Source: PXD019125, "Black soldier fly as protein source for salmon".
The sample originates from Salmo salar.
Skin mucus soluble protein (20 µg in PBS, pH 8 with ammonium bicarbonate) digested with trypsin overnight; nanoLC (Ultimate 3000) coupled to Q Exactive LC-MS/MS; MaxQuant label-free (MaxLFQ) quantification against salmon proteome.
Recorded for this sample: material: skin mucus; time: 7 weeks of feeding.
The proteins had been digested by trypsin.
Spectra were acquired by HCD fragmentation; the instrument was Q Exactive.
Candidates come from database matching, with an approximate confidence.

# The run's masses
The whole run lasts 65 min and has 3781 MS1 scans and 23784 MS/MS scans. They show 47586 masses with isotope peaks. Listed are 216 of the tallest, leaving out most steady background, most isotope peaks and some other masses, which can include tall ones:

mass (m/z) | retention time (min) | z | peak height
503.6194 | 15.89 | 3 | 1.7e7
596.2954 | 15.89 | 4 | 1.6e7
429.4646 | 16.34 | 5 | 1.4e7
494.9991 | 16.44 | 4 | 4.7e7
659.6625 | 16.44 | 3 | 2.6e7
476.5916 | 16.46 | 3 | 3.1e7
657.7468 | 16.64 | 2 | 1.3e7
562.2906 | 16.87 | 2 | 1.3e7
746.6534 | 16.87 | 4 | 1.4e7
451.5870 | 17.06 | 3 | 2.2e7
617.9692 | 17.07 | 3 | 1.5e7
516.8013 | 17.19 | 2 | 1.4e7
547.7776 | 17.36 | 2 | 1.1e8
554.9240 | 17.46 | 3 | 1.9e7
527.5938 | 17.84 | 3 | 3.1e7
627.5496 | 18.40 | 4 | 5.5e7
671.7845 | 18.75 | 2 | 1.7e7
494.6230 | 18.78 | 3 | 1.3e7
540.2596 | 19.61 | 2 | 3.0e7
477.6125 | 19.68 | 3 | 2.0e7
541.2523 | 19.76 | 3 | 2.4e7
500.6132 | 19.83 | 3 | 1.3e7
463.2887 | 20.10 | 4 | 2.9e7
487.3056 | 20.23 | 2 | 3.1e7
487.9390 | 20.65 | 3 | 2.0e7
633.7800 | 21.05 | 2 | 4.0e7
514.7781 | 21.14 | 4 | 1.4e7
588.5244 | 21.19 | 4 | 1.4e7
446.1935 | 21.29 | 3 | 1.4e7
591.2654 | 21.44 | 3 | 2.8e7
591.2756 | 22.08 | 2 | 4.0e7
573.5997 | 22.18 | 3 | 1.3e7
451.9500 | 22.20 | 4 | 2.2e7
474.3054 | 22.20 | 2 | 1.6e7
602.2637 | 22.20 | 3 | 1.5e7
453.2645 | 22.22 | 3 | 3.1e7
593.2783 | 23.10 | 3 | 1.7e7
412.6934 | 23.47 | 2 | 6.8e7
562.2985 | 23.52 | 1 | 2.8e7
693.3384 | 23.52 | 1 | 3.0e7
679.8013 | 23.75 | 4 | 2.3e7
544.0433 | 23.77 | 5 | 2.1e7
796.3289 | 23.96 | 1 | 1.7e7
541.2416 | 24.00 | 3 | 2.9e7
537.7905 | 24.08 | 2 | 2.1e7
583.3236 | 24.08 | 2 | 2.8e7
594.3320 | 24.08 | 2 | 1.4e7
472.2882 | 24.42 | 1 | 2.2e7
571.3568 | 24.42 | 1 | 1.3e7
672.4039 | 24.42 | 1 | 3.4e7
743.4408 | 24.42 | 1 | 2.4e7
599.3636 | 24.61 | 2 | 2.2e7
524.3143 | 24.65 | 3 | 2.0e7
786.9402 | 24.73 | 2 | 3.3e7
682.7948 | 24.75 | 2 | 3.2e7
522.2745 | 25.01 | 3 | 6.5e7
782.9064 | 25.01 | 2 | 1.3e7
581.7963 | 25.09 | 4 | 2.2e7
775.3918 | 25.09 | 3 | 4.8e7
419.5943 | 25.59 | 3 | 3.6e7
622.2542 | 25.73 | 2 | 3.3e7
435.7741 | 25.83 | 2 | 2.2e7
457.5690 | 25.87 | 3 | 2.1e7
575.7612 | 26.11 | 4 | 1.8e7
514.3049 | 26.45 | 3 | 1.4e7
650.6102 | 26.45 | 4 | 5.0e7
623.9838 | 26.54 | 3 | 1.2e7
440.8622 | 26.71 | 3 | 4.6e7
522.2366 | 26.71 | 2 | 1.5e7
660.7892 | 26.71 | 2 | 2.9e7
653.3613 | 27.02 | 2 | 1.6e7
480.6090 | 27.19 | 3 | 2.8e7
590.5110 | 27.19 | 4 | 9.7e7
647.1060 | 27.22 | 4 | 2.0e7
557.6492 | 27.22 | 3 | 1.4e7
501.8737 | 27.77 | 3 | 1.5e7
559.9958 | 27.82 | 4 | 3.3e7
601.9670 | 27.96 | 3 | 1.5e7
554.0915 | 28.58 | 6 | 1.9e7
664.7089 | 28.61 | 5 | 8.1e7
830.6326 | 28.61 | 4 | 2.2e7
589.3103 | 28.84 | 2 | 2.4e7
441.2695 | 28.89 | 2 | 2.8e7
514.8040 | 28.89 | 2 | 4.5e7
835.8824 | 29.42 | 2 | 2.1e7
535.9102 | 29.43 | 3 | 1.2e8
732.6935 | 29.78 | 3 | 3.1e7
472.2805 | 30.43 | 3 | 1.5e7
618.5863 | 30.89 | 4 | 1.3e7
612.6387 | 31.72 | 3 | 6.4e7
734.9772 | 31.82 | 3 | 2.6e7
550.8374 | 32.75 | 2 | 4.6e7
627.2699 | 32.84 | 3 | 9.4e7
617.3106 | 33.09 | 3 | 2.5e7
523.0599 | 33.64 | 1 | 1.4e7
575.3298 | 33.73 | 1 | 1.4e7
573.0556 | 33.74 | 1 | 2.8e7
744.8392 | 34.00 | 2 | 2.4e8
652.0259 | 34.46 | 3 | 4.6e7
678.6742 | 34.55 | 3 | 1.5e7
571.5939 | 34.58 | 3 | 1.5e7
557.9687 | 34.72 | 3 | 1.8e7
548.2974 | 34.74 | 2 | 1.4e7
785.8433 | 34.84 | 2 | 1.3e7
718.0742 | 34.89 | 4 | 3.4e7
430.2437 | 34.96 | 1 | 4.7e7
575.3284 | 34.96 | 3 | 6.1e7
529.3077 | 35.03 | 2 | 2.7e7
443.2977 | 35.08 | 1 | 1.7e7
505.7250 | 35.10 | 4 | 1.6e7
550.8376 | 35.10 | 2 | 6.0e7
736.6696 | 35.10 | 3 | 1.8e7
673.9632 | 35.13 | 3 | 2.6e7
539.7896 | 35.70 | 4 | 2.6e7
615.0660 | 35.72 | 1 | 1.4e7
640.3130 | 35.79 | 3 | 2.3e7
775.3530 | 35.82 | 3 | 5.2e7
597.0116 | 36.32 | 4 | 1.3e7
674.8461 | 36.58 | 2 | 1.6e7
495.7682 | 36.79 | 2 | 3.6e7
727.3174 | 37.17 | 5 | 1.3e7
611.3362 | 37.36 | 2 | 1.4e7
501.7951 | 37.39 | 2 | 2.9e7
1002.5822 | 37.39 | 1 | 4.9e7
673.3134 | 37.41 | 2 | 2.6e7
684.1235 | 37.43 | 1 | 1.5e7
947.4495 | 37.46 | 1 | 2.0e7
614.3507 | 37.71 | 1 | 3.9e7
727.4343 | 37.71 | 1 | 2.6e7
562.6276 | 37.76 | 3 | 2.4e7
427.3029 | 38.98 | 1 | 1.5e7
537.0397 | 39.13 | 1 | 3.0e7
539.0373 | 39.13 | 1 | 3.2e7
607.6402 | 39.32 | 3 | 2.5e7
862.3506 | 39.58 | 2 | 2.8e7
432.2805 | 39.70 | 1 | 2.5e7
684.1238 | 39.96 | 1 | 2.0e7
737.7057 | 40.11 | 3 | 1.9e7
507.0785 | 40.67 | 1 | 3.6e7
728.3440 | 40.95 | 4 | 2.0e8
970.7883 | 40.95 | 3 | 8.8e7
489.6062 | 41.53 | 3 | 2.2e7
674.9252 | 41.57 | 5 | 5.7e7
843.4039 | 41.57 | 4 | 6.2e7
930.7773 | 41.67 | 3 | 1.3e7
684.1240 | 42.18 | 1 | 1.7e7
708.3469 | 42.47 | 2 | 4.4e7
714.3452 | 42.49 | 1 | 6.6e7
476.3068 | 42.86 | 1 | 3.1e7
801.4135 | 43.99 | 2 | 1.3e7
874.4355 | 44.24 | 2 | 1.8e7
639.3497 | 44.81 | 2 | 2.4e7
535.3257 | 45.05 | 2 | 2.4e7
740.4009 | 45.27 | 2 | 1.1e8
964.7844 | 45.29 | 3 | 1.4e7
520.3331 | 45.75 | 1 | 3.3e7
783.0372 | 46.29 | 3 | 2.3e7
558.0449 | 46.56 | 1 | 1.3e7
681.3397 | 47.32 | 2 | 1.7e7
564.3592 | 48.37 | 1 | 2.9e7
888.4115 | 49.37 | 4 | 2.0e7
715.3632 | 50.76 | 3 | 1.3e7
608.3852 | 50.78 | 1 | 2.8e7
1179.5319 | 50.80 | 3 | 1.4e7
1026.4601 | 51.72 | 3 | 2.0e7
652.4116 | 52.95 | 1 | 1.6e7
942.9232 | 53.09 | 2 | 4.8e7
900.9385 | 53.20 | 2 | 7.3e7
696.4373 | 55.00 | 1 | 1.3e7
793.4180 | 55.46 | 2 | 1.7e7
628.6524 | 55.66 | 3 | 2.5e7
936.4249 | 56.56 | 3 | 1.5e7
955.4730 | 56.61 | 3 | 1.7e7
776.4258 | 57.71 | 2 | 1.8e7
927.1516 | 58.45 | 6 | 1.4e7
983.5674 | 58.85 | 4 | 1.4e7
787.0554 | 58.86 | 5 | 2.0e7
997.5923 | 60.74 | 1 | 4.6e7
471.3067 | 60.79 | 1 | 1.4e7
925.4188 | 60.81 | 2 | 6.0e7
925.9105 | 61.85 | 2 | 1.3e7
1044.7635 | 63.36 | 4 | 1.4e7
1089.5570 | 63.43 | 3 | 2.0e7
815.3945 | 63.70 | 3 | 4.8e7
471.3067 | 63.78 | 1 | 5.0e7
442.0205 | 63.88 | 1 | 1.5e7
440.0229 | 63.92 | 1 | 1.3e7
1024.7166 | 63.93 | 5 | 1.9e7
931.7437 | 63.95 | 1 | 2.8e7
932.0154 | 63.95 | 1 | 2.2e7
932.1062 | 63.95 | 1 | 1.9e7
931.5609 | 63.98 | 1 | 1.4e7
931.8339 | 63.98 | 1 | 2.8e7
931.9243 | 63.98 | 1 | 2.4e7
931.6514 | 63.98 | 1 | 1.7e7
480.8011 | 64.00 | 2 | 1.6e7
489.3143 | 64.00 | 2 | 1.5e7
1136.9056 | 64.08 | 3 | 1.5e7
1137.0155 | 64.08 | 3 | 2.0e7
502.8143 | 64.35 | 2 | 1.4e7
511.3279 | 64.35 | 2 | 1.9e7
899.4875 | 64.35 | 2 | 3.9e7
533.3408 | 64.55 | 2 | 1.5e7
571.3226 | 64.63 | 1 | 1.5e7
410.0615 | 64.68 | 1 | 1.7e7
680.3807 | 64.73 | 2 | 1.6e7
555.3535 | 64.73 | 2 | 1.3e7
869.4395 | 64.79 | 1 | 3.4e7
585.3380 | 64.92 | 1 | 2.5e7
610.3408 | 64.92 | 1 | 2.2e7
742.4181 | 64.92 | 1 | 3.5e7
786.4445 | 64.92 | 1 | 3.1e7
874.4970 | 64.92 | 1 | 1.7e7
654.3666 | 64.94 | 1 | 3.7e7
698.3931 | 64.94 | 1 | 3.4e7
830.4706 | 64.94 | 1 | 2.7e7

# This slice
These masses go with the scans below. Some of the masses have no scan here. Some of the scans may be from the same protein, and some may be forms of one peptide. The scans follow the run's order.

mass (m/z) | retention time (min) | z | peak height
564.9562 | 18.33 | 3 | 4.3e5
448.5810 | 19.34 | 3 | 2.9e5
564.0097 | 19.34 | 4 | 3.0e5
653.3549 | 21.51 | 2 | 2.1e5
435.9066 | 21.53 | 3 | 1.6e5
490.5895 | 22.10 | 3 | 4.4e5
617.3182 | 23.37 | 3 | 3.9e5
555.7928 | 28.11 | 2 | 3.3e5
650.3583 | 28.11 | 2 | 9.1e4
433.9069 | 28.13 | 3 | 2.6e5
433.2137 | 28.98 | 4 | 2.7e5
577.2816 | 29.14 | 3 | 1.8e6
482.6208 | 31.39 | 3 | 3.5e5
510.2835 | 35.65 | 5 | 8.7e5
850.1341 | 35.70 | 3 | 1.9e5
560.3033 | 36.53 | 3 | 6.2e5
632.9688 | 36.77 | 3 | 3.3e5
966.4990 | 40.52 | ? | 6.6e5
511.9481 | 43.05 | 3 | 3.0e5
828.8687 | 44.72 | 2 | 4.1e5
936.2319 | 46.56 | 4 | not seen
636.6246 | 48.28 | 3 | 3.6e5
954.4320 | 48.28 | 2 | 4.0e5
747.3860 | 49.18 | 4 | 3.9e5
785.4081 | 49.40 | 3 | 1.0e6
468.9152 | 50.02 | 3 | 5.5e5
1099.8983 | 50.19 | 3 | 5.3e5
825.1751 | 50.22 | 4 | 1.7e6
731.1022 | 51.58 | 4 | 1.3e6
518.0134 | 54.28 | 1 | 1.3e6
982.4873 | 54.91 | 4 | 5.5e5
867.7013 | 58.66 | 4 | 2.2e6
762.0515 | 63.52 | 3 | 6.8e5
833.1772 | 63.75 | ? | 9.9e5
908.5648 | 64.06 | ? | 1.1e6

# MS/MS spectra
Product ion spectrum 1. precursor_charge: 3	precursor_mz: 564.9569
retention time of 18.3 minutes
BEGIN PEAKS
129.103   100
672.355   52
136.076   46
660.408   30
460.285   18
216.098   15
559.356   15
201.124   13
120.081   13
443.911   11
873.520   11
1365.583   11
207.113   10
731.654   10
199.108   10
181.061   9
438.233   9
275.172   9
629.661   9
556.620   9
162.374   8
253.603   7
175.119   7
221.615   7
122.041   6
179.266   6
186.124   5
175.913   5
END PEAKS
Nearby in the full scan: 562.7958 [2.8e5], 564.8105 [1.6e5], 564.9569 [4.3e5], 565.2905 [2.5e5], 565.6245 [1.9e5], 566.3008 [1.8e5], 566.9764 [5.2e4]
Peptide: SQGGEPTYNVTVGKAGK, fairly confident, 90%
From: Profilin (PROF2, B5XDX4)
Explained peaks:
- 275.172: y3
- 460.285: y5
- 559.356: y6
- 660.408: y7
- 873.520: y9
- 216.098: b2
- 129.103: y1-H2O
- 186.124: y2-H2O
- 136.076: immonium Y

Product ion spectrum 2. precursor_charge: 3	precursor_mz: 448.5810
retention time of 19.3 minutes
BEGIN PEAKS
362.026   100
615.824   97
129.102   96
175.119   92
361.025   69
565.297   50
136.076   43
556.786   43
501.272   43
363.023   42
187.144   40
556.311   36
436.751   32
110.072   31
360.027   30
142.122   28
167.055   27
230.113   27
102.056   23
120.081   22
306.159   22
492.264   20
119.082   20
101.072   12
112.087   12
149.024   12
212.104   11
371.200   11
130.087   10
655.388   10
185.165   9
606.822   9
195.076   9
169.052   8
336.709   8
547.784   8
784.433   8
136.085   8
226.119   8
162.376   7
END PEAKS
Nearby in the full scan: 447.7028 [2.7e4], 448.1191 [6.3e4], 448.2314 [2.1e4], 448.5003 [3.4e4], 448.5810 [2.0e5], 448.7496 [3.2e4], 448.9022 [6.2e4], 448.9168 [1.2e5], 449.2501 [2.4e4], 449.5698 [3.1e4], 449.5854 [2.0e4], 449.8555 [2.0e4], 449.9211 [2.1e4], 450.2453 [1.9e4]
Peptide: ITQEAEVLRER, confident, 99%
From: Apolipoprotein A-I (LOC106577499, A0A1S3N6U9)
Explained peaks:
- 175.119: y1
- 336.709: y5^2
- 436.751: y7^2
- 501.272: y8^2
- 565.297: y9^2
- 615.824: y10^2
- 655.388: y5-NH3
- 784.433: y6-NH3
- 492.264: y8-H2O^2
- 556.786: y9-NH3^2
- 606.822: y10-H2O^2
- 187.144: a2
- 212.104: internal-TQ-H2O
- 230.113: internal-TQ
- 101.072: immonium Q
- 102.056: immonium E
- 112.087: immonium R-NH3

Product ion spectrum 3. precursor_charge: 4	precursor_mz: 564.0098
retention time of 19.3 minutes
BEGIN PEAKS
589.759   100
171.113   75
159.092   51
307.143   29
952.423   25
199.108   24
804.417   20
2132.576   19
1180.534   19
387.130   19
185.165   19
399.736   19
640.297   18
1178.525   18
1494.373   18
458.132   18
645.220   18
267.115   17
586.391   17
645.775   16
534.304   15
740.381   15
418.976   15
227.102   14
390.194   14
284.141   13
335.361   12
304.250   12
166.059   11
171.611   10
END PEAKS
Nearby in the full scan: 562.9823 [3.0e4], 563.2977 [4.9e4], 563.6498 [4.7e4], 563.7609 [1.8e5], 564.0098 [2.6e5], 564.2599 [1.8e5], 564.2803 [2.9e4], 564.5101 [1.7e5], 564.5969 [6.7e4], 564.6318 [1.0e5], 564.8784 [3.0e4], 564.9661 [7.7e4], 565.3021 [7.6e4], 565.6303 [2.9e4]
Peptide: MGNKATWSPTPEC[Carbamidomethyl]EEVKC[Carbamidomethyl]K selected as M+1, fairly confident, 90%
From: Complement factor H (LOC106595673, A0ABM3CBC1)
Explained peaks:
- 307.143: y2
- 534.304: y4
- 952.423: y7
- 1178.525: y9
- 589.759: y9^2
- 640.297: y10^2
- 645.220: internal-PEC[Carbamidomethyl]EE
- 159.092: immonium W

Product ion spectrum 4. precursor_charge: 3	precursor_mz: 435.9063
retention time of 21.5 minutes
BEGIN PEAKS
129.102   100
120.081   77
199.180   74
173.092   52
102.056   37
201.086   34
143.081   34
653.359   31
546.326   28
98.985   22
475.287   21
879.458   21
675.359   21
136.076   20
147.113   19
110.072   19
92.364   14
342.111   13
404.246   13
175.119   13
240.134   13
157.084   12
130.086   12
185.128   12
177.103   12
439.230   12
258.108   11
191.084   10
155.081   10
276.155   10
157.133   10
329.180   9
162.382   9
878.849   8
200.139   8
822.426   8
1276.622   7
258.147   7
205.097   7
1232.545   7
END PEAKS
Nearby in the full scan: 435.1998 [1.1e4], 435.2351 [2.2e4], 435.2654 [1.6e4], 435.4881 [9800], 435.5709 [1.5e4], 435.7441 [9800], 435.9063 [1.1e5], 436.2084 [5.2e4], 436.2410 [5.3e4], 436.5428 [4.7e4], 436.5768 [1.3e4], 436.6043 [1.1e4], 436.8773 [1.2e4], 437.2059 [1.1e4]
Peptide: IIAEGFEAAKEK, confident, 99%
From: T-complex protein 1 subunit zeta (LOC106581054, A0A1S3NS46)
Explained peaks:
- 147.113: y1
- 276.155: y2
- 404.246: y3
- 475.287: y4
- 546.326: y5
- 675.359: y6
- 822.426: y7
- 879.458: y8
- 129.102: y1-H2O
- 130.086: y1-NH3
- 258.147: y2-H2O
- 329.180: y6-H2O^2
- 199.180: a2
- 653.359: precursor^2
- 258.108: internal-AEG
- 102.056: immonium E
- 120.081: immonium F

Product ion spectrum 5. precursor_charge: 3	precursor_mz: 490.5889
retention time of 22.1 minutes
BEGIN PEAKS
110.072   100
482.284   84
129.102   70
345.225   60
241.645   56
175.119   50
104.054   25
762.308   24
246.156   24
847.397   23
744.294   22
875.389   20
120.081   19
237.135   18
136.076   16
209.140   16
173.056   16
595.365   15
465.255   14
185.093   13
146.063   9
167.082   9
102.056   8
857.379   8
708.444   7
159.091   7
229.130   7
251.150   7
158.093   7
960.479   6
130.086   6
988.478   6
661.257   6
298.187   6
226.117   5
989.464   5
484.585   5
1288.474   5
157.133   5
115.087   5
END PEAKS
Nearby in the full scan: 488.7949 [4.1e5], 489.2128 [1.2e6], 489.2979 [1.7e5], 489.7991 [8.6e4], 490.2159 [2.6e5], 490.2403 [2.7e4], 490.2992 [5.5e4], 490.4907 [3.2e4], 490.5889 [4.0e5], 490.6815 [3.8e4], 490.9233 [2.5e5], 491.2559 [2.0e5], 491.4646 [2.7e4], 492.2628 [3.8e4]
Peptide: EMDRETLIHVAR, confident, 99%
From: T-complex protein 1 subunit zeta (LOC106581054, A0A1S3NS46)
Explained peaks:
- 175.119: y1
- 246.156: y2
- 345.225: y3
- 482.284: y4
- 241.645: y4^2
- 595.365: y5
- 298.187: y5^2
- 708.444: y6
- 661.257: b5
- 762.308: b6
- 875.389: b7
- 988.478: b8
- 158.093: y1-NH3
- 229.130: y2-NH3
- 465.255: y4-NH3
- 744.294: b6-H2O
- 857.379: b7-H2O
- 102.056: a1
- 847.397: a7
- 960.479: a8
- 484.585: precursor-H2O^3
- 209.140: internal-HV-CO
- 237.135: internal-HV
- 251.150: internal-IH
- 104.054: immonium M
- 110.072: immonium H

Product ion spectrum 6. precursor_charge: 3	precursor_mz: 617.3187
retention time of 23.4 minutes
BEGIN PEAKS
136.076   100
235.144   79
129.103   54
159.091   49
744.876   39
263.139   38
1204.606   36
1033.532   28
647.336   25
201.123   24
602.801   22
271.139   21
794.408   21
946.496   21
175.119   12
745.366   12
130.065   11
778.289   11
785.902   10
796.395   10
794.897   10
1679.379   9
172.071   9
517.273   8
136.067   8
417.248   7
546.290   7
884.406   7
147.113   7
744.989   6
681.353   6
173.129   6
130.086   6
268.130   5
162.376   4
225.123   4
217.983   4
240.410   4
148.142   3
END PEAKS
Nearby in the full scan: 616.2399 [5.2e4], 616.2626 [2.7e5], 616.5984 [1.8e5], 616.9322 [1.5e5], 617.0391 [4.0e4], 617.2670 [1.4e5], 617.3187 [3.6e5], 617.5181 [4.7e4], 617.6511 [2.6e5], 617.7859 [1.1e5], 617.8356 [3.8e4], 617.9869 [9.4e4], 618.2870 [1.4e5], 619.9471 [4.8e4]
Peptide: VYVGNLGNSGNKTELER, confident, 99%
From: Serine/arginine-rich splicing factor 3 (LOC106583545, A0A1S3P701)
Explained peaks:
- 175.119: y1
- 417.248: y3
- 546.290: y4
- 647.336: y5
- 946.496: y8
- 1033.532: y9
- 517.273: y9^2
- 1204.606: y11
- 602.801: y11^2
- 744.876: y14^2
- 794.408: y15^2
- 263.139: b2
- 785.902: y15-NH3^2
- 235.144: a2
- 172.071: internal-GN
- 271.139: internal-VGN
- 136.076: immonium Y

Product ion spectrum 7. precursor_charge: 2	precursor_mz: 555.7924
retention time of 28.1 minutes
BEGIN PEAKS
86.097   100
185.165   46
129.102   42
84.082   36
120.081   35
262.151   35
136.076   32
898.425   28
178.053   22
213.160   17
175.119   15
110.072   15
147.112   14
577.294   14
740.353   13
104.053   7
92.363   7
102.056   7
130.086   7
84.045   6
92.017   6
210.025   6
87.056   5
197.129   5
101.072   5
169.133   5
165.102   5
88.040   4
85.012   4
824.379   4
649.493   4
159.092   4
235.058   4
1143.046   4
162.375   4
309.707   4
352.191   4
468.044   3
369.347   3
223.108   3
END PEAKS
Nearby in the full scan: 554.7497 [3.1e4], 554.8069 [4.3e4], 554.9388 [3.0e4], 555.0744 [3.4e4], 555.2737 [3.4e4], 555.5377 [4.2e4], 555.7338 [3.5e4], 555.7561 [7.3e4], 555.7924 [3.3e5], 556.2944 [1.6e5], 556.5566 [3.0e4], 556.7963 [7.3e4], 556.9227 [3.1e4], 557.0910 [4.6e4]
Peptide: LVSAYSLDSR, confident, 98%
From: Lipase maturation factor (LOC106576169, A0A1S3MZG7)
Explained peaks:
- 175.119: y1
- 262.151: y2
- 577.294: y5
- 740.353: y6
- 898.425: y8
- 213.160: b2
- 185.165: a2
- 86.097: immonium L/I
- 88.040: immonium D
- 136.076: immonium Y

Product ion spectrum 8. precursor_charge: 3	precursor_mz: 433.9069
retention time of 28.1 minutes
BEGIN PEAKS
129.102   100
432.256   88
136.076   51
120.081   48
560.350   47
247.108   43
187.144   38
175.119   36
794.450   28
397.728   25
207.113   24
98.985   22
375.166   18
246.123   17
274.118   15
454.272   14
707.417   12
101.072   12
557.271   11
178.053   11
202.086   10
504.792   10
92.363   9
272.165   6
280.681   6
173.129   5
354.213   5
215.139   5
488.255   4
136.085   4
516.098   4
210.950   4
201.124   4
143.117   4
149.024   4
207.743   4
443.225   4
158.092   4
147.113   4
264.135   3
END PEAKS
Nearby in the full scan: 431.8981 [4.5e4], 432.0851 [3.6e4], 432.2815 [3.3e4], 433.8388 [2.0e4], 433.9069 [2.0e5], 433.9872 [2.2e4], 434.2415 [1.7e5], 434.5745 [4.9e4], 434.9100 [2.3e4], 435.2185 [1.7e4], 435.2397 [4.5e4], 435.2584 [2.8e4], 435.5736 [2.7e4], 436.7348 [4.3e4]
Peptide: QYTLSFKGSIR, confident, 99%
From: Complement factor H (LOC106595673, A0ABM3CBC1)
Explained peaks:
- 175.119: y1
- 432.256: y4
- 560.350: y5
- 280.681: y5^2
- 707.417: y6
- 354.213: y6^2
- 794.450: y7
- 397.728: y7^2
- 454.272: y8^2
- 504.792: y9^2
- 158.092: y1-NH3
- 272.165: y5-NH3^2
- 274.118: b2-H2O
- 375.166: b3-H2O
- 488.255: b4-H2O
- 101.072: a1
- 264.135: a2
- 173.129: internal-LS-CO
- 187.144: internal-TL-CO
- 201.124: internal-LS
- 215.139: internal-TL
- 120.081: immonium F
- 136.076: immonium Y

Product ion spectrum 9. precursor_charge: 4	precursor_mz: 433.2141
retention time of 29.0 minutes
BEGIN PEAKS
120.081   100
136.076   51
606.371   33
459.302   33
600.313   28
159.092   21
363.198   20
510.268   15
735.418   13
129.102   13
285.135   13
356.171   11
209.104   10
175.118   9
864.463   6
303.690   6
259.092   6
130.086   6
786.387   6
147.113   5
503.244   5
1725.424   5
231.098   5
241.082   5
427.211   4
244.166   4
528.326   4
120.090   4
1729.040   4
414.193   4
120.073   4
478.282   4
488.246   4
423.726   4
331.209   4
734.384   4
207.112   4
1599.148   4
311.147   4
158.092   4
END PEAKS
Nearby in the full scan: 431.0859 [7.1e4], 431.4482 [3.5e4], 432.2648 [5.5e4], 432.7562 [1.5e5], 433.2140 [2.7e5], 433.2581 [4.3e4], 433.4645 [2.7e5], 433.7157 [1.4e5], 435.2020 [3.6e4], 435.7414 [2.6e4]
Peptide: FFHAAYEEEFGRVK, fairly confident, 90%
From: Eukaryotic translation initiation factor 3 subunit I (EIF3I, B5X0W4)
Explained peaks:
- 147.113: y1
- 459.302: y4
- 606.371: y5
- 303.690: y5^2
- 735.418: y6
- 864.463: y7
- 503.244: b4
- 129.102: y1-H2O
- 130.086: y1-NH3
- 423.726: y7-H2O^2
- 488.246: y8-H2O^2
- 414.193: b3-H2O
- 209.104: internal-HA
- 231.098: internal-EE-CO
- 241.082: internal-EE-H2O
- 259.092: internal-EE
- 285.135: internal-FH
- 356.171: internal-FHA
- 427.211: internal-FHAA
- 120.081: immonium F
- 136.076: immonium Y

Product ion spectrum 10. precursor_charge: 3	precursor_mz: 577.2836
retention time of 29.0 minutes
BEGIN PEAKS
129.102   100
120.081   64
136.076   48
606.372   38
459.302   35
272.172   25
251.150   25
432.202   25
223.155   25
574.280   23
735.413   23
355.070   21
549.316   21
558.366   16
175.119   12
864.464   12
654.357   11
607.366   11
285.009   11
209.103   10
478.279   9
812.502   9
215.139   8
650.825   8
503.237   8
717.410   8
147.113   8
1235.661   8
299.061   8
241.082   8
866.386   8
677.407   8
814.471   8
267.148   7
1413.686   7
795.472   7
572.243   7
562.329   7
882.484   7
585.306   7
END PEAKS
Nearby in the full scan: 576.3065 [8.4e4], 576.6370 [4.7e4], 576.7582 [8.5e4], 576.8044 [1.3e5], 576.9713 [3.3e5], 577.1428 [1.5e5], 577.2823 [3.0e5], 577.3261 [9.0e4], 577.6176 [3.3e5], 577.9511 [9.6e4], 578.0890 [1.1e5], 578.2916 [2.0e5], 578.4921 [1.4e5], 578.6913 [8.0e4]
Same neutral mass as scan 9, in a different charge state and at about the same time. Shared peaks include scan 9's b4, y1, y4, y5, y6 and y7.
Peptide: FFHAAYEEEFGRVK, confident, 99%
From: Eukaryotic translation initiation factor 3 subunit I (EIF3I, B5X0W4)
Explained peaks:
- 147.113: y1
- 459.302: y4
- 606.372: y5
- 735.413: y6
- 864.464: y7
- 432.202: b3
- 503.237: b4
- 574.280: b5
- 866.386: b7
- 129.102: y1-H2O
- 717.410: y6-H2O
- 267.148: a2
- 209.103: internal-HA
- 120.081: immonium F
- 136.076: immonium Y

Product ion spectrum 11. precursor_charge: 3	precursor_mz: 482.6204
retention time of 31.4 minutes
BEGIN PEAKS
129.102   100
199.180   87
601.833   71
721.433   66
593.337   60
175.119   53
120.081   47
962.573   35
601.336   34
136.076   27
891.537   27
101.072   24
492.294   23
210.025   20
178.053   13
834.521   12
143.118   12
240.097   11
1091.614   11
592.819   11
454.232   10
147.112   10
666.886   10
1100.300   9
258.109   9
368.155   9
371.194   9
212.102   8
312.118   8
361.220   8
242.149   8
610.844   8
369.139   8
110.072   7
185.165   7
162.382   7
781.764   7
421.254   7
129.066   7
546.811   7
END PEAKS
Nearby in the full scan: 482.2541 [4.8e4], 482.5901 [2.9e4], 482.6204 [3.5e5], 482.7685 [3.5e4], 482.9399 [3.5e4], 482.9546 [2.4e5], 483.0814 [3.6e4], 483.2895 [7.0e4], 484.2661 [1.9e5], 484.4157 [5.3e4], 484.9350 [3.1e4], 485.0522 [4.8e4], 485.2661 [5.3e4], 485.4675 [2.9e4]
Peptide: LLQEAGIKTAFVR, confident, 99%
From: Uncharacterized protein isoform X1 (LOC106560280, A0A1S3KIT4)
Explained peaks:
- 175.119: y1
- 421.254: y3
- 492.294: y4
- 593.337: y5
- 721.433: y6
- 361.220: y6^2
- 834.521: y7
- 891.537: y8
- 962.573: y9
- 1091.614: y10
- 666.886: y12^2
- 601.336: y11-H2O^2
- 601.833: y11-NH3^2
- 199.180: a2
- 129.066: internal-AG
- 240.097: internal-QE-H2O
- 242.149: internal-LQ
- 258.109: internal-QE
- 371.194: internal-LQE
- 101.072: immonium Q
- 120.081: immonium F

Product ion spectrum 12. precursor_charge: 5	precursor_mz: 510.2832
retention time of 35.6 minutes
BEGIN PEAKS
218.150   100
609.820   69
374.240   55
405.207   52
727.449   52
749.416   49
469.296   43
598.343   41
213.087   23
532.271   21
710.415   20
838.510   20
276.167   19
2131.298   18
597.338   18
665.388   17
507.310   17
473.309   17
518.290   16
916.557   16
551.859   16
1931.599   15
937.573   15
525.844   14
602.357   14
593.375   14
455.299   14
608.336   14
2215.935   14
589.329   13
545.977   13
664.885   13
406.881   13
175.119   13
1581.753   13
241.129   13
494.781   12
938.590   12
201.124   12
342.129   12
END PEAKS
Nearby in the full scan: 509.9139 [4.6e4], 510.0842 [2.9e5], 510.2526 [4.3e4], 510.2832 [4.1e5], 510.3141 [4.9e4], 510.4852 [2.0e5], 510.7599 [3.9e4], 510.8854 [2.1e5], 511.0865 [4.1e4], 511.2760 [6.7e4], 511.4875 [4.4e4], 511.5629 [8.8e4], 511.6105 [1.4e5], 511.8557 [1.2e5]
Peptide: ITRPELKVIYDPDEKFEVGVAK selected as M+1, tentative, 50%; alternatively LTRPELKVIYDPDEKFEVGVAK selected as M+1, tentative, 50%
From: Transketolase (TKT, B5X4R7)
Explained peaks (top candidate):
- 218.150: y2
- 374.240: y4
- 473.309: y5
- 602.357: y6
- 749.416: y7
- 609.820: y11^2
- 406.881: y11^3
- 597.338: b5
- 710.415: b6
- 838.510: b7
- 937.573: b8
- 469.296: b8^2
- 525.844: b9^2
- 664.885: b11^2
- 201.124: y2-NH3
- 494.781: y9-H2O^2
- 213.087: internal-DP
- 342.129: internal-PDE
- 598.343: b5 iso1
- 665.388: b11^2 iso1

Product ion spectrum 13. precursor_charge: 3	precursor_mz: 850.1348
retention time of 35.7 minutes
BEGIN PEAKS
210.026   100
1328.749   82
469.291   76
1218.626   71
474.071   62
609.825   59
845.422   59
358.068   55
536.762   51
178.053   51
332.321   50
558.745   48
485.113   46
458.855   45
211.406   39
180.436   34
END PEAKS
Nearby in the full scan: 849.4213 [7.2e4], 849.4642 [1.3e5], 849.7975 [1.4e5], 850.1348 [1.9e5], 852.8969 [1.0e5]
Peptide: ITRPELKVIYDPDEKFEVGVAK selected as M+2, doubtful, 30%; alternatively LTRPELKVIYDPDEKFEVGVAK selected as M+2, doubtful, 30%
From: Transketolase (TKT, B5X4R7), if the peptide is right
Explained peaks (top candidate):
- 1218.626: y11
- 609.825: y11^2
- 469.291: b8^2
- 1328.749: b11

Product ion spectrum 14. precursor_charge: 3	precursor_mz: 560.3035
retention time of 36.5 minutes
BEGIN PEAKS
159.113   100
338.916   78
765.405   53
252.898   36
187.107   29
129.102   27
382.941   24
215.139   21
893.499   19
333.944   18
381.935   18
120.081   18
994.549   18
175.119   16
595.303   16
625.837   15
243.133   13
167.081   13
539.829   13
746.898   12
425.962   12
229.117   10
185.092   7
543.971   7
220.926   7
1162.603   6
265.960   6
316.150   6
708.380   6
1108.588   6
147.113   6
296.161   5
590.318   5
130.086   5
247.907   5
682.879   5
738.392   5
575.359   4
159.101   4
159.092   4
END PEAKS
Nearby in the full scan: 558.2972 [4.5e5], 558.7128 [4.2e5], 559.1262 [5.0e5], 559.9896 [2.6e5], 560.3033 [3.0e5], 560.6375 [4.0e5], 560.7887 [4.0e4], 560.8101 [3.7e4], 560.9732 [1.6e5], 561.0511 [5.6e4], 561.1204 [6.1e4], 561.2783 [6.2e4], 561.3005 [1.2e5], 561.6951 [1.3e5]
Peptide: SVELAANTKGIC[Carbamidomethyl]FIR, tentative, 50%; alternatively SVELAANTKGIC[Carbamidomethyl]FLR, tentative, 50%
From: Transketolase (TKT, B5X4R7)
Explained peaks (top candidate):
- 175.119: y1
- 595.303: y4
- 708.380: y5
- 765.405: y6
- 893.499: y7
- 994.549: y8
- 1108.588: y9
- 590.318: y10^2
- 625.837: y11^2
- 746.898: y13^2
- 187.107: b2
- 316.150: b3
- 1162.603: y10-NH3
- 738.392: y13-NH3^2
- 159.113: a2
- 215.139: internal-EL-CO
- 229.117: internal-VE
- 243.133: internal-EL
- 120.081: immonium F

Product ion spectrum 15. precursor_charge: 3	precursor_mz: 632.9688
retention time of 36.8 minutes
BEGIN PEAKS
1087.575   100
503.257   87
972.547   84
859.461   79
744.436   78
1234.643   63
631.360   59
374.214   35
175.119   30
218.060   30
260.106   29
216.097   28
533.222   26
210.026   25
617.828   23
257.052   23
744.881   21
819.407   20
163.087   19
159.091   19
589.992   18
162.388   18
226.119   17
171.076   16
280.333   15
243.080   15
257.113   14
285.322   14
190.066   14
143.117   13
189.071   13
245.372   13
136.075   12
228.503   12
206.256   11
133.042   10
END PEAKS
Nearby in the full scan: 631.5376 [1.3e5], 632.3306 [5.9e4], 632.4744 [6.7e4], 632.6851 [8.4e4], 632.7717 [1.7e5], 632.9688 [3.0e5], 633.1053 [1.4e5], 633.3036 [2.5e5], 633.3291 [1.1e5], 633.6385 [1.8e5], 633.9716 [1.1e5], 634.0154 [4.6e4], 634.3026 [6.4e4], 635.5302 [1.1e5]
Peptide: VC[Carbamidomethyl]GMNTFDIDLKEAQR, confident, 99%
From: Density-regulated protein (DENR, B5XBK2)
Explained peaks:
- 175.119: y1
- 374.214: y3
- 503.257: y4
- 744.436: y6
- 859.461: y7
- 972.547: y8
- 1087.575: y9
- 1234.643: y10
- 617.828: y10^2
- 819.407: y14^2
- 260.106: b2
- 189.071: internal-GM
- 190.066: internal-C[Carbamidomethyl]G-CO
- 216.097: internal-NT
- 218.060: internal-C[Carbamidomethyl]G
- 133.042: immonium C(cam)

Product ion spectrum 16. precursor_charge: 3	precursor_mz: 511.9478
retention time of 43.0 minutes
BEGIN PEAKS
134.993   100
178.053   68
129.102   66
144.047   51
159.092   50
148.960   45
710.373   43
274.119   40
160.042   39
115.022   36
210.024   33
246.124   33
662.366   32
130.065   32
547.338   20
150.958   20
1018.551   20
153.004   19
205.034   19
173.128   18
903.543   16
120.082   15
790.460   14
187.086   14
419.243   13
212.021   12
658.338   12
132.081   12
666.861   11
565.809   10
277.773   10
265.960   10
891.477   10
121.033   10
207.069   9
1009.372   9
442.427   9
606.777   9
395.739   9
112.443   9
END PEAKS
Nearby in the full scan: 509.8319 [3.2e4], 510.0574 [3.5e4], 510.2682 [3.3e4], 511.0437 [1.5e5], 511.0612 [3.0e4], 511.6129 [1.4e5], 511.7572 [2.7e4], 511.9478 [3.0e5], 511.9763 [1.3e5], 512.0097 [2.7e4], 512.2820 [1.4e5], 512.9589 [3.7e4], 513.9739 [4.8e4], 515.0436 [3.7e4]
Peptide: ISWQDLKDLMRK selected as M+1, confident, 99%
From: Serine/arginine-rich splicing factor 5 (SFRS5, B5X2K4)
Explained peaks:
- 547.338: y4
- 662.366: y5
- 790.460: y6
- 395.739: y6^2
- 903.543: y7
- 666.861: y10^2
- 710.373: y11^2
- 129.102: y1-H2O
- 658.338: y10-NH3^2
- 173.128: a2
- 159.092: immonium W

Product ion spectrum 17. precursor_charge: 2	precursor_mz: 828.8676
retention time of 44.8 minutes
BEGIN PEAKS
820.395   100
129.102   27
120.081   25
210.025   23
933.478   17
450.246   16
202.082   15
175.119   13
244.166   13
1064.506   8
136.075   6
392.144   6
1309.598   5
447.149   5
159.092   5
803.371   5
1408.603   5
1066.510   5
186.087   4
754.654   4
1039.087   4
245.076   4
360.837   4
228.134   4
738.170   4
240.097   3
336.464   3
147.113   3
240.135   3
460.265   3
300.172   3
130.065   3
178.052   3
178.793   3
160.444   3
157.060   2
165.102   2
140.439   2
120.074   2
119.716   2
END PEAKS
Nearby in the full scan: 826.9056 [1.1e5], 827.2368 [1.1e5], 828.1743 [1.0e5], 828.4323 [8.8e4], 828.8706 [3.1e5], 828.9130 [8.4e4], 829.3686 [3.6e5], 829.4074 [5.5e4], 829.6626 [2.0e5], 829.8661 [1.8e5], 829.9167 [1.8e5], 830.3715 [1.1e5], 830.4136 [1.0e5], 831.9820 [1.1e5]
Peptide: SNFDEMLPGTDFQR, fairly confident, 90%
From: 2-oxoglutarate dehydrogenase complex component E1 (LOC106587025, A0A1S3PRS0)
Explained peaks:
- 175.119: y1
- 450.246: y3
- 820.395: y7
- 933.478: y8
- 202.082: b2
- 803.371: y7-NH3
- 447.149: b4-NH3
- 245.076: internal-DE
- 392.144: internal-FDE
- 120.081: immonium F

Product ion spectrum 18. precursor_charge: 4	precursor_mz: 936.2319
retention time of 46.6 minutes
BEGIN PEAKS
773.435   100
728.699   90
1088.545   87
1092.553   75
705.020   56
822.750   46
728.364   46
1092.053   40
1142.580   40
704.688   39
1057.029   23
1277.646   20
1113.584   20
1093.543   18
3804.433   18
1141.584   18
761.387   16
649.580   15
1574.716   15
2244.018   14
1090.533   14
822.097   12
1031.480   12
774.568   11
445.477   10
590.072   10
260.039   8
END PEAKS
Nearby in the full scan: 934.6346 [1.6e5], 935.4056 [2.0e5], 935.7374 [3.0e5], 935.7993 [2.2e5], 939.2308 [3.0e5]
Peptide: ATGGRIITVEDHYREGGLGEAVLSAVGEEPGIMVTR selected as M+2, tentative, 60%
From: Transketolase (TKT, B5X4R7), if the peptide is right
Explained peaks:
- 773.435: y7
- 1088.545: y10
- 1113.584: b11
- 704.688: b20^3
- 1092.053: b21^2
- 728.364: b21^3
- 1141.584: b22^2
- 761.387: b22^3
- 705.020: b20^3 iso1
- 728.699: b21^3 iso1
- 1092.553: b21^2 iso1

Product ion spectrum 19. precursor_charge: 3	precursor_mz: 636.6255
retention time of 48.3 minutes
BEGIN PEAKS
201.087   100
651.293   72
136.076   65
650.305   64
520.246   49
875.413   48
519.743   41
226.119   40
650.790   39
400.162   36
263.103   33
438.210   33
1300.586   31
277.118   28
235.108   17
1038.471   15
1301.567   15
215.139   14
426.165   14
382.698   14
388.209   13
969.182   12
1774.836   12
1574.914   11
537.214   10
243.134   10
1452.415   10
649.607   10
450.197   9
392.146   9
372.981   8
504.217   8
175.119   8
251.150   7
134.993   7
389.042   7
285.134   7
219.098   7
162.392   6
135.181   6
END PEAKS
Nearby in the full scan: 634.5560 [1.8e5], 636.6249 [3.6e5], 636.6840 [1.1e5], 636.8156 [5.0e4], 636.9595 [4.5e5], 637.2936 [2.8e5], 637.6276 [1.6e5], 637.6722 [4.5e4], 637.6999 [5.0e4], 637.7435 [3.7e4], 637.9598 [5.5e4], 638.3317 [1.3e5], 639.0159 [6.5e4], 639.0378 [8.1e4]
Peptide: IHHFDPQYFDFELEA, confident, 99%
From: Eukaryotic translation initiation factor 3 subunit I (EIF3I, B5X0W4)
Explained peaks:
- 219.098: y2
- 251.150: b2
- 388.209: b3
- 650.305: b5
- 875.413: b7
- 438.210: b7^2
- 1038.471: b8
- 519.743: b8^2
- 1300.586: b10
- 650.790: b10^2
- 201.087: y2-H2O
- 215.139: internal-EL-CO
- 226.119: internal-PQ
- 235.108: internal-FD-CO
- 243.134: internal-EL
- 263.103: internal-FD
- 277.118: internal-FE
- 285.134: internal-HF
- 392.146: internal-DFE
- 400.162: internal-HFD
- 426.165: internal-YFD
- 136.076: immonium Y
- 520.246: b8^2 iso1

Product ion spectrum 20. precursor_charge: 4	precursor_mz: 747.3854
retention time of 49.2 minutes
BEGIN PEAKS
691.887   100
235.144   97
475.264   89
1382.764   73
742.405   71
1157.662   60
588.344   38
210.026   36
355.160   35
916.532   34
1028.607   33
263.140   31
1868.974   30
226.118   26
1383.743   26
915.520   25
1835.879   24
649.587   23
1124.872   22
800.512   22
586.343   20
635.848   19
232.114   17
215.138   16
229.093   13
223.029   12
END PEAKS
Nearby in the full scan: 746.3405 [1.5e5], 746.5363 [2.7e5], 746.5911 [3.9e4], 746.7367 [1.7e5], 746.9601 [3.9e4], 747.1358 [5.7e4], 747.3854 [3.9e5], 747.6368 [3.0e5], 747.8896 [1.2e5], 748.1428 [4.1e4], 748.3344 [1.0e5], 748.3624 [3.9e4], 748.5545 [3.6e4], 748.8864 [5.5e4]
Peptide: YVWAAHAGGTFNNITPQEIDVLIGKDR selected as M+1, fairly confident, 85%
From: a variant or close relative of Profilin (PROF2, B5XDX4)
Explained peaks:
- 475.264: y4
- 588.344: y5
- 800.512: y7
- 915.520: y8
- 1028.607: y9
- 1157.662: y10
- 1382.764: y12
- 691.887: y12^2
- 742.405: y13^2
- 263.140: b2
- 235.144: a2
- 215.138: internal-IT
- 226.118: internal-PQ
- 229.093: internal-NN
- 355.160: internal-PQE
- 916.532: y8 iso1

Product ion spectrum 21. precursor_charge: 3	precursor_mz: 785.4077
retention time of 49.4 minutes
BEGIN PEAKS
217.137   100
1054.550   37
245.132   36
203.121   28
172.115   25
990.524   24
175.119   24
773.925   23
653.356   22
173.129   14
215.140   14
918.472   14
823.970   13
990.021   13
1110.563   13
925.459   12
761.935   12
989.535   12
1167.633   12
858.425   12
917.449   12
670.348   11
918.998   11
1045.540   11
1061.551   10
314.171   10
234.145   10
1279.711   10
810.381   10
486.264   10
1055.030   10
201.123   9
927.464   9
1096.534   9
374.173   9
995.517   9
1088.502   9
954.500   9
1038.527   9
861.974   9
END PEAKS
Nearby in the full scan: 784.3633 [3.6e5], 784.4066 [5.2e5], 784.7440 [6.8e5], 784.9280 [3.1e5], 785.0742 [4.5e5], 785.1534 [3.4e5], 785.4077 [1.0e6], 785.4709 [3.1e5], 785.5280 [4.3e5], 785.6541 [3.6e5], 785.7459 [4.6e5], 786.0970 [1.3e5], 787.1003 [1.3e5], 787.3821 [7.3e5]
Peptide: no peptide assigned

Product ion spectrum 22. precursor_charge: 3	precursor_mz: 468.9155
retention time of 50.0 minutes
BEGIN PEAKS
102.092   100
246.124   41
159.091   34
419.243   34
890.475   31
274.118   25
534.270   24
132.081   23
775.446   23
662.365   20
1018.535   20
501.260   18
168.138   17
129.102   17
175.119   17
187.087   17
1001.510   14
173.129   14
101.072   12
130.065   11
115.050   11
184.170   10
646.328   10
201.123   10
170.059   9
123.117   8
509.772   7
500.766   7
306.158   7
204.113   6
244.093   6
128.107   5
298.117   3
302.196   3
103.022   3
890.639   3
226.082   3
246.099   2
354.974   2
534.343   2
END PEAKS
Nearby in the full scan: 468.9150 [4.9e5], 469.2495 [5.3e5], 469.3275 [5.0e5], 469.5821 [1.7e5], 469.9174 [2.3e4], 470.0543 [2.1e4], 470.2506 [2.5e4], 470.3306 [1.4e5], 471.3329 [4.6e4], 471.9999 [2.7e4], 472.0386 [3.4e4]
Peptide: ISWQDLKDLMR, confident, 99%
From: Serine/arginine-rich splicing factor 5 (SFRS5, B5X2K4)
Explained peaks:
- 175.119: y1
- 306.158: y2
- 419.243: y3
- 534.270: y4
- 662.365: y5
- 775.446: y6
- 890.475: y7
- 1018.535: y8
- 509.772: y8^2
- 646.328: y10^2
- 201.123: b2
- 1001.510: y8-NH3
- 500.766: y8-H2O^2
- 501.260: y8-NH3^2
- 173.129: a2
- 244.093: internal-QD
- 246.124: internal-SW-CO
- 274.118: internal-SW
- 101.072: immonium Q
- 159.091: immonium W

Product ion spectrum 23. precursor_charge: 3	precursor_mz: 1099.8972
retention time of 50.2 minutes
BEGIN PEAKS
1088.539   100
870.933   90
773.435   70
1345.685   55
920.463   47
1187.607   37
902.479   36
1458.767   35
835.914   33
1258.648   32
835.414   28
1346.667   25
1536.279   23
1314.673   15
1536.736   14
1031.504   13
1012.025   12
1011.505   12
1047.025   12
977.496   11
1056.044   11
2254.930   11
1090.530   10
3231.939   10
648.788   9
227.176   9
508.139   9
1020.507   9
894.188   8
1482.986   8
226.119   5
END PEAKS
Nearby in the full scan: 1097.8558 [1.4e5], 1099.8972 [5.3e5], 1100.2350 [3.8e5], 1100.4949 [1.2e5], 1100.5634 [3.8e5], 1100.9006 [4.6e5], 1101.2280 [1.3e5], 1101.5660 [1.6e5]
Peptide: IITVEDHYREGGLGEAVLSAVGEEPGIMVTR, fairly confident, 90%
From: Transketolase (TKT, B5X4R7)
Explained peaks:
- 773.435: y7
- 902.479: y8
- 1088.539: y10
- 1187.607: y11
- 1258.648: y12
- 1345.685: y13
- 1458.767: y14
- 1536.279: y29^2
- 227.176: b2
- 835.414: b15^2
- 870.933: b16^2
- 920.463: b17^2
- 1056.044: b20^2
- 1012.025: b19-NH3^2
- 1047.025: b20-H2O^2
- 835.914: b15^2 iso1

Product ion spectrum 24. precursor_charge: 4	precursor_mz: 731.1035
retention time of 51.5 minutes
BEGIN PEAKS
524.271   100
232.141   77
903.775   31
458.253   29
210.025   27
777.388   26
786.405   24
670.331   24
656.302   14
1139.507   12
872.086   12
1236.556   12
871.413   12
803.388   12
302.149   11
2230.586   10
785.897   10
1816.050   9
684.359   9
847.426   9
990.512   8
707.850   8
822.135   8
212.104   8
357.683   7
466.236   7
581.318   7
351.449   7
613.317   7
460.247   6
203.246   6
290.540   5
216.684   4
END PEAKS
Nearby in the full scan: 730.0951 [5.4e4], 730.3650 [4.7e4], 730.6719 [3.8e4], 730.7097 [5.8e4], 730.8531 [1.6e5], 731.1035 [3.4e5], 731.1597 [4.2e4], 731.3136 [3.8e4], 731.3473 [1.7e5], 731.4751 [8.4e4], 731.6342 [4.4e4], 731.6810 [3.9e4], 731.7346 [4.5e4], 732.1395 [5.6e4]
Peptide: NPPGFAFVEFEDPRDATDAVRELDGR selected as M+1, fairly confident, 90%
From: Serine/arginine-rich splicing factor 3 (LOC106583545, A0A1S3P701)
Explained peaks:
- 232.141: y2
- 460.247: y4
- 458.253: y8^2
- 785.897: y14^2
- 524.271: y14^3
- 803.388: y21^3
- 871.413: y23^3
- 903.775: y24^3
- 212.104: b2
- 777.388: y14-NH3^2
- 302.149: internal-PGF
- 656.302: internal-PRDATD
- 786.405: y14^2 iso1

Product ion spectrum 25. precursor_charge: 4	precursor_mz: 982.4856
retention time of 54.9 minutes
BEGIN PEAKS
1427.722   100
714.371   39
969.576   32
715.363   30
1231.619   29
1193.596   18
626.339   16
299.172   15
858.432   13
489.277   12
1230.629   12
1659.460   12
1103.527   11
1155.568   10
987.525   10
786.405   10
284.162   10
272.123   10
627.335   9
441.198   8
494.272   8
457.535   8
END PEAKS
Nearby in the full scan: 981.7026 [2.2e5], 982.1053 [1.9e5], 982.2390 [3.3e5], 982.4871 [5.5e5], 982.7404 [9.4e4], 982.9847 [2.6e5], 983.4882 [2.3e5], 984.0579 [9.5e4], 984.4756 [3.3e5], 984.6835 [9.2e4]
Peptide: SLTC[Carbamidomethyl]PSTGLTEEELTHIGQVASSVPVEDFTIHGGLSR selected as M+2, tentative, 50%; alternatively SLTC[Carbamidomethyl]PSTGLTEEELTHIGQ[Deamidated]VASSVPVEDFTIHGGLSR selected as M+1, doubtful, 10%
From: 2-oxoglutarate dehydrogenase complex component E1 (LOC106587025, A0A1S3PRS0), if the peptide is right
Explained peaks (top candidate):
- 489.277: y5
- 626.339: y6
- 987.525: y9
- 494.272: y9^2
- 1231.619: y11
- 1427.722: y13
- 714.371: y13^2
- 284.162: b3-H2O
- 299.172: internal-IGQ
- 441.198: internal-PVED

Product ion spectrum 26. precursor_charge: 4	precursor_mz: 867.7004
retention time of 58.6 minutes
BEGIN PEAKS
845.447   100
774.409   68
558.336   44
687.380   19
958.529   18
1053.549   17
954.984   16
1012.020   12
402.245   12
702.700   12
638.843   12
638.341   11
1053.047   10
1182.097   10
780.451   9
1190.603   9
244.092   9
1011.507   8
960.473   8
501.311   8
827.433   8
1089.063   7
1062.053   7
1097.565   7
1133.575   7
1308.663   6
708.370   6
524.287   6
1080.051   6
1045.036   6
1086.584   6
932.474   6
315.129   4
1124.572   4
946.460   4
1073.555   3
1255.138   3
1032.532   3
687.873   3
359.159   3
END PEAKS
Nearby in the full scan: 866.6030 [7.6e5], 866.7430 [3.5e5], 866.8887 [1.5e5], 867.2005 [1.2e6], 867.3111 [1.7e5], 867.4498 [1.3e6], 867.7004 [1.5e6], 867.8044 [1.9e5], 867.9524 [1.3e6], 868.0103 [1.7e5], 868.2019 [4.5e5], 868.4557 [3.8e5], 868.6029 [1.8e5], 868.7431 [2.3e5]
Peptide: QSDSDKVTVIGAGVTLHEALTAADQLASEGVNIR selected as M+2, fairly confident, 90%
From: Transketolase (TKT, B5X4R7)
Explained peaks:
- 402.245: y3
- 501.311: y4
- 558.336: y5
- 687.380: y6
- 774.409: y7
- 845.447: y8
- 958.529: y9
- 1086.584: y10
- 960.473: b9
- 1073.555: b10
- 954.984: b19^2
- 1062.053: b21^2
- 708.370: b21^3
- 1097.565: b22^2
- 1190.603: b24^2
- 827.433: y8-H2O
- 946.460: b19-NH3^2
- 1053.047: b21-H2O^2
- 1053.549: b21-NH3^2
- 1089.063: b22-NH3^2
- 1124.572: b23-NH3^2
- 1182.097: b24-NH3^2
- 244.092: internal-DQ
- 315.129: internal-ADQ
- 359.159: internal-TAAD

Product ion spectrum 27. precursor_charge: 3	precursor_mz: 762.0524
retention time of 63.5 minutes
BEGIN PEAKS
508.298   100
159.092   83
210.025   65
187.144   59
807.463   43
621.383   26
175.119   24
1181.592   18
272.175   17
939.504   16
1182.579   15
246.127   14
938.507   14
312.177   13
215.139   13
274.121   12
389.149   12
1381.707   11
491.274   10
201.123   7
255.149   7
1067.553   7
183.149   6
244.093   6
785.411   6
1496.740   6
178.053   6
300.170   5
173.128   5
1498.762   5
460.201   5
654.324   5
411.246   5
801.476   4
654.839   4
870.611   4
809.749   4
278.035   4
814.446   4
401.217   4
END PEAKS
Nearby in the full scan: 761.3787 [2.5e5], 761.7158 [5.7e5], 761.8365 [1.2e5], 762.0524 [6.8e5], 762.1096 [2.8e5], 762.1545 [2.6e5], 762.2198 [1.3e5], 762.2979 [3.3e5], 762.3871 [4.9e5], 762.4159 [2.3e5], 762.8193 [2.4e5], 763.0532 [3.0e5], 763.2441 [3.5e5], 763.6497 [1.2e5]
Peptide: TLWLC[Carbamidomethyl]LDSIDQMWLPVHR selected as M+1, confident, 99%
From: a variant or close relative of Phosphoglycerate mutase (LOC106564313, A0ABM3CJQ7)
Explained peaks:
- 175.119: y1
- 312.177: y2
- 411.246: y3
- 508.298: y4
- 621.383: y5
- 807.463: y6
- 938.507: y7
- 1181.592: y9
- 1381.707: y11
- 1496.740: y12
- 215.139: b2
- 401.217: b3
- 491.274: y4-NH3
- 187.144: a2
- 173.128: internal-SI-CO
- 201.123: internal-SI
- 244.093: internal-DQ
- 246.127: internal-LC[Carbamidomethyl]-CO
- 272.175: internal-LW-CO
- 274.121: internal-LC[Carbamidomethyl]
- 300.170: internal-LW
- 389.149: internal-C[Carbamidomethyl]LD
- 460.201: internal-WLC[Carbamidomethyl]
- 159.092: immonium W
- 939.504: y7 iso1

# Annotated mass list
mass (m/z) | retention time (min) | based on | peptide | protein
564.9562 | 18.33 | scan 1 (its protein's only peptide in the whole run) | SQGGEPTYNVTVGKAGK | PROF2 (rests on one peptide)
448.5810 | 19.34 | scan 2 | ITQEAEVLRER | Apolipoprotein A-I (A0A1S3N6U9)
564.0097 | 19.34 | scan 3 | MGNKATWSPTPEC[Carbamidomethyl]EEVKC[Carbamidomethyl]K selected as M+1 | Complement factor H (A0ABM3CBC1)
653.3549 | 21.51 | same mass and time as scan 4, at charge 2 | IIAEGFEAAKEK | T-complex protein 1 subunit zeta (A0A1S3NS46)
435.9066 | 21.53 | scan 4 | IIAEGFEAAKEK | T-complex protein 1 subunit zeta (A0A1S3NS46)
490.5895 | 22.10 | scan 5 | EMDRETLIHVAR | T-complex protein 1 subunit zeta (A0A1S3NS46)
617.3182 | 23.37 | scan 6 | VYVGNLGNSGNKTELER | Serine/arginine-rich splicing factor 3 (A0A1S3P701)
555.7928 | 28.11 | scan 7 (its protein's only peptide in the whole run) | LVSAYSLDSR | Lipase maturation factor (A0A1S3MZG7) (rests on one peptide)
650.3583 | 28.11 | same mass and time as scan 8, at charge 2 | QYTLSFKGSIR | Complement factor H (A0ABM3CBC1)
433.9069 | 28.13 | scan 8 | QYTLSFKGSIR | Complement factor H (A0ABM3CBC1)
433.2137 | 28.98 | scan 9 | FFHAAYEEEFGRVK | EIF3I
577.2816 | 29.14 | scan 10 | FFHAAYEEEFGRVK | EIF3I
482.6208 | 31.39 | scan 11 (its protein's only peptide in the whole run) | LLQEAGIKTAFVR | Uncharacterized protein isoform X1 (A0A1S3KIT4) (rests on one peptide)
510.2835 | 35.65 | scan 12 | ITRPELKVIYDPDEKFEVGVAK selected as M+1 (I or L uncertain) | TKT
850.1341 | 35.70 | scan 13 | ITRPELKVIYDPDEKFEVGVAK selected as M+2 (only a guess) | TKT, if the peptide is right
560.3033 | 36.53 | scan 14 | SVELAANTKGIC[Carbamidomethyl]FIR (I or L uncertain) | TKT
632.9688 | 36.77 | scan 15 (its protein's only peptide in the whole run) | VC[Carbamidomethyl]GMNTFDIDLKEAQR | DENR (rests on one peptide)
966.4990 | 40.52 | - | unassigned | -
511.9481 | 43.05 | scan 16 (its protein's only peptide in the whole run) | ISWQDLKDLMRK selected as M+1 | SFRS5 (rests on one peptide)
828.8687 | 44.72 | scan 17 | SNFDEMLPGTDFQR | 2-oxoglutarate dehydrogenase complex component E1 (A0A1S3PRS0)
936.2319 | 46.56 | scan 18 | ATGGRIITVEDHYREGGLGEAVLSAVGEEPGIMVTR selected as M+2 (uncertain) | TKT, if the peptide is right
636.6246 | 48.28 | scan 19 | IHHFDPQYFDFELEA | EIF3I
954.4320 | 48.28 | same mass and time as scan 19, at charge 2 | IHHFDPQYFDFELEA | EIF3I
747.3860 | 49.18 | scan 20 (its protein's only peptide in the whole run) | YVWAAHAGGTFNNITPQEIDVLIGKDR selected as M+1 | a variant or close relative of PROF2 (rests on one peptide)
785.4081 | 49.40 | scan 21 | unassigned | -
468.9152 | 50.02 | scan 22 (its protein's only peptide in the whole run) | ISWQDLKDLMR | SFRS5 (rests on one peptide)
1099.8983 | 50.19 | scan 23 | IITVEDHYREGGLGEAVLSAVGEEPGIMVTR | TKT
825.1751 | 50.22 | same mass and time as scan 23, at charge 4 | IITVEDHYREGGLGEAVLSAVGEEPGIMVTR | TKT
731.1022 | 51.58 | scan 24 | NPPGFAFVEFEDPRDATDAVRELDGR selected as M+1 | Serine/arginine-rich splicing factor 3 (A0A1S3P701)
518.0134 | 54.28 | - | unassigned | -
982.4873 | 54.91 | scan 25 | SLTC[Carbamidomethyl]PSTGLTEEELTHIGQVASSVPVEDFTIHGGLSR selected as M+2 (uncertain) | 2-oxoglutarate dehydrogenase complex component E1 (A0A1S3PRS0), if the peptide is right
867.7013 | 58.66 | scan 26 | QSDSDKVTVIGAGVTLHEALTAADQLASEGVNIR selected as M+2 | TKT
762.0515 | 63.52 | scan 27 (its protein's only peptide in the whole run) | TLWLC[Carbamidomethyl]LDSIDQMWLPVHR selected as M+1 | a variant or close relative of Phosphoglycerate mutase (A0ABM3CJQ7) (rests on one peptide)
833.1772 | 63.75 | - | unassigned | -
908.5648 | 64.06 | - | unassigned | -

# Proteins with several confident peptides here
- Scans 1 and 20: 2 peptides of Profilin (PROF2, B5XDX4) or of its close relatives.
- Scans 3 and 8: 2 peptides of Complement factor H (LOC106595673, A0ABM3CBC1). These scans cover residues 254-272 and 729-739 of its 825 residues.
- Scans 4 and 5: 2 peptides of T-complex protein 1 subunit zeta (LOC106581054, A0A1S3NS46). These scans cover residues 118-129 and 142-153 of its 531 residues.
- Scans 6 and 24: 2 peptides of Serine/arginine-rich splicing factor 3 (LOC106583545, A0A1S3P701). These scans cover residues 70-86 and 102-127 of its 226 residues.
- Scans 9, 10 and 19: 2 peptides of Eukaryotic translation initiation factor 3 subunit I (EIF3I, B5X0W4). These scans cover residues 269-282 and 311-325 of its 325 residues.
- Scans 12, 14, 23 and 26: 4 peptides of Transketolase (TKT, B5X4R7). These scans cover residues 461-497, 501-534 and 560-590 of its 626 residues. Scans 13 and 18 may belong here too.
- Scans 16 and 22: 2 peptides of Serine/arginine-rich splicing factor 5 (SFRS5, B5X2K4). These scans cover residues 135-146 of its 329 residues.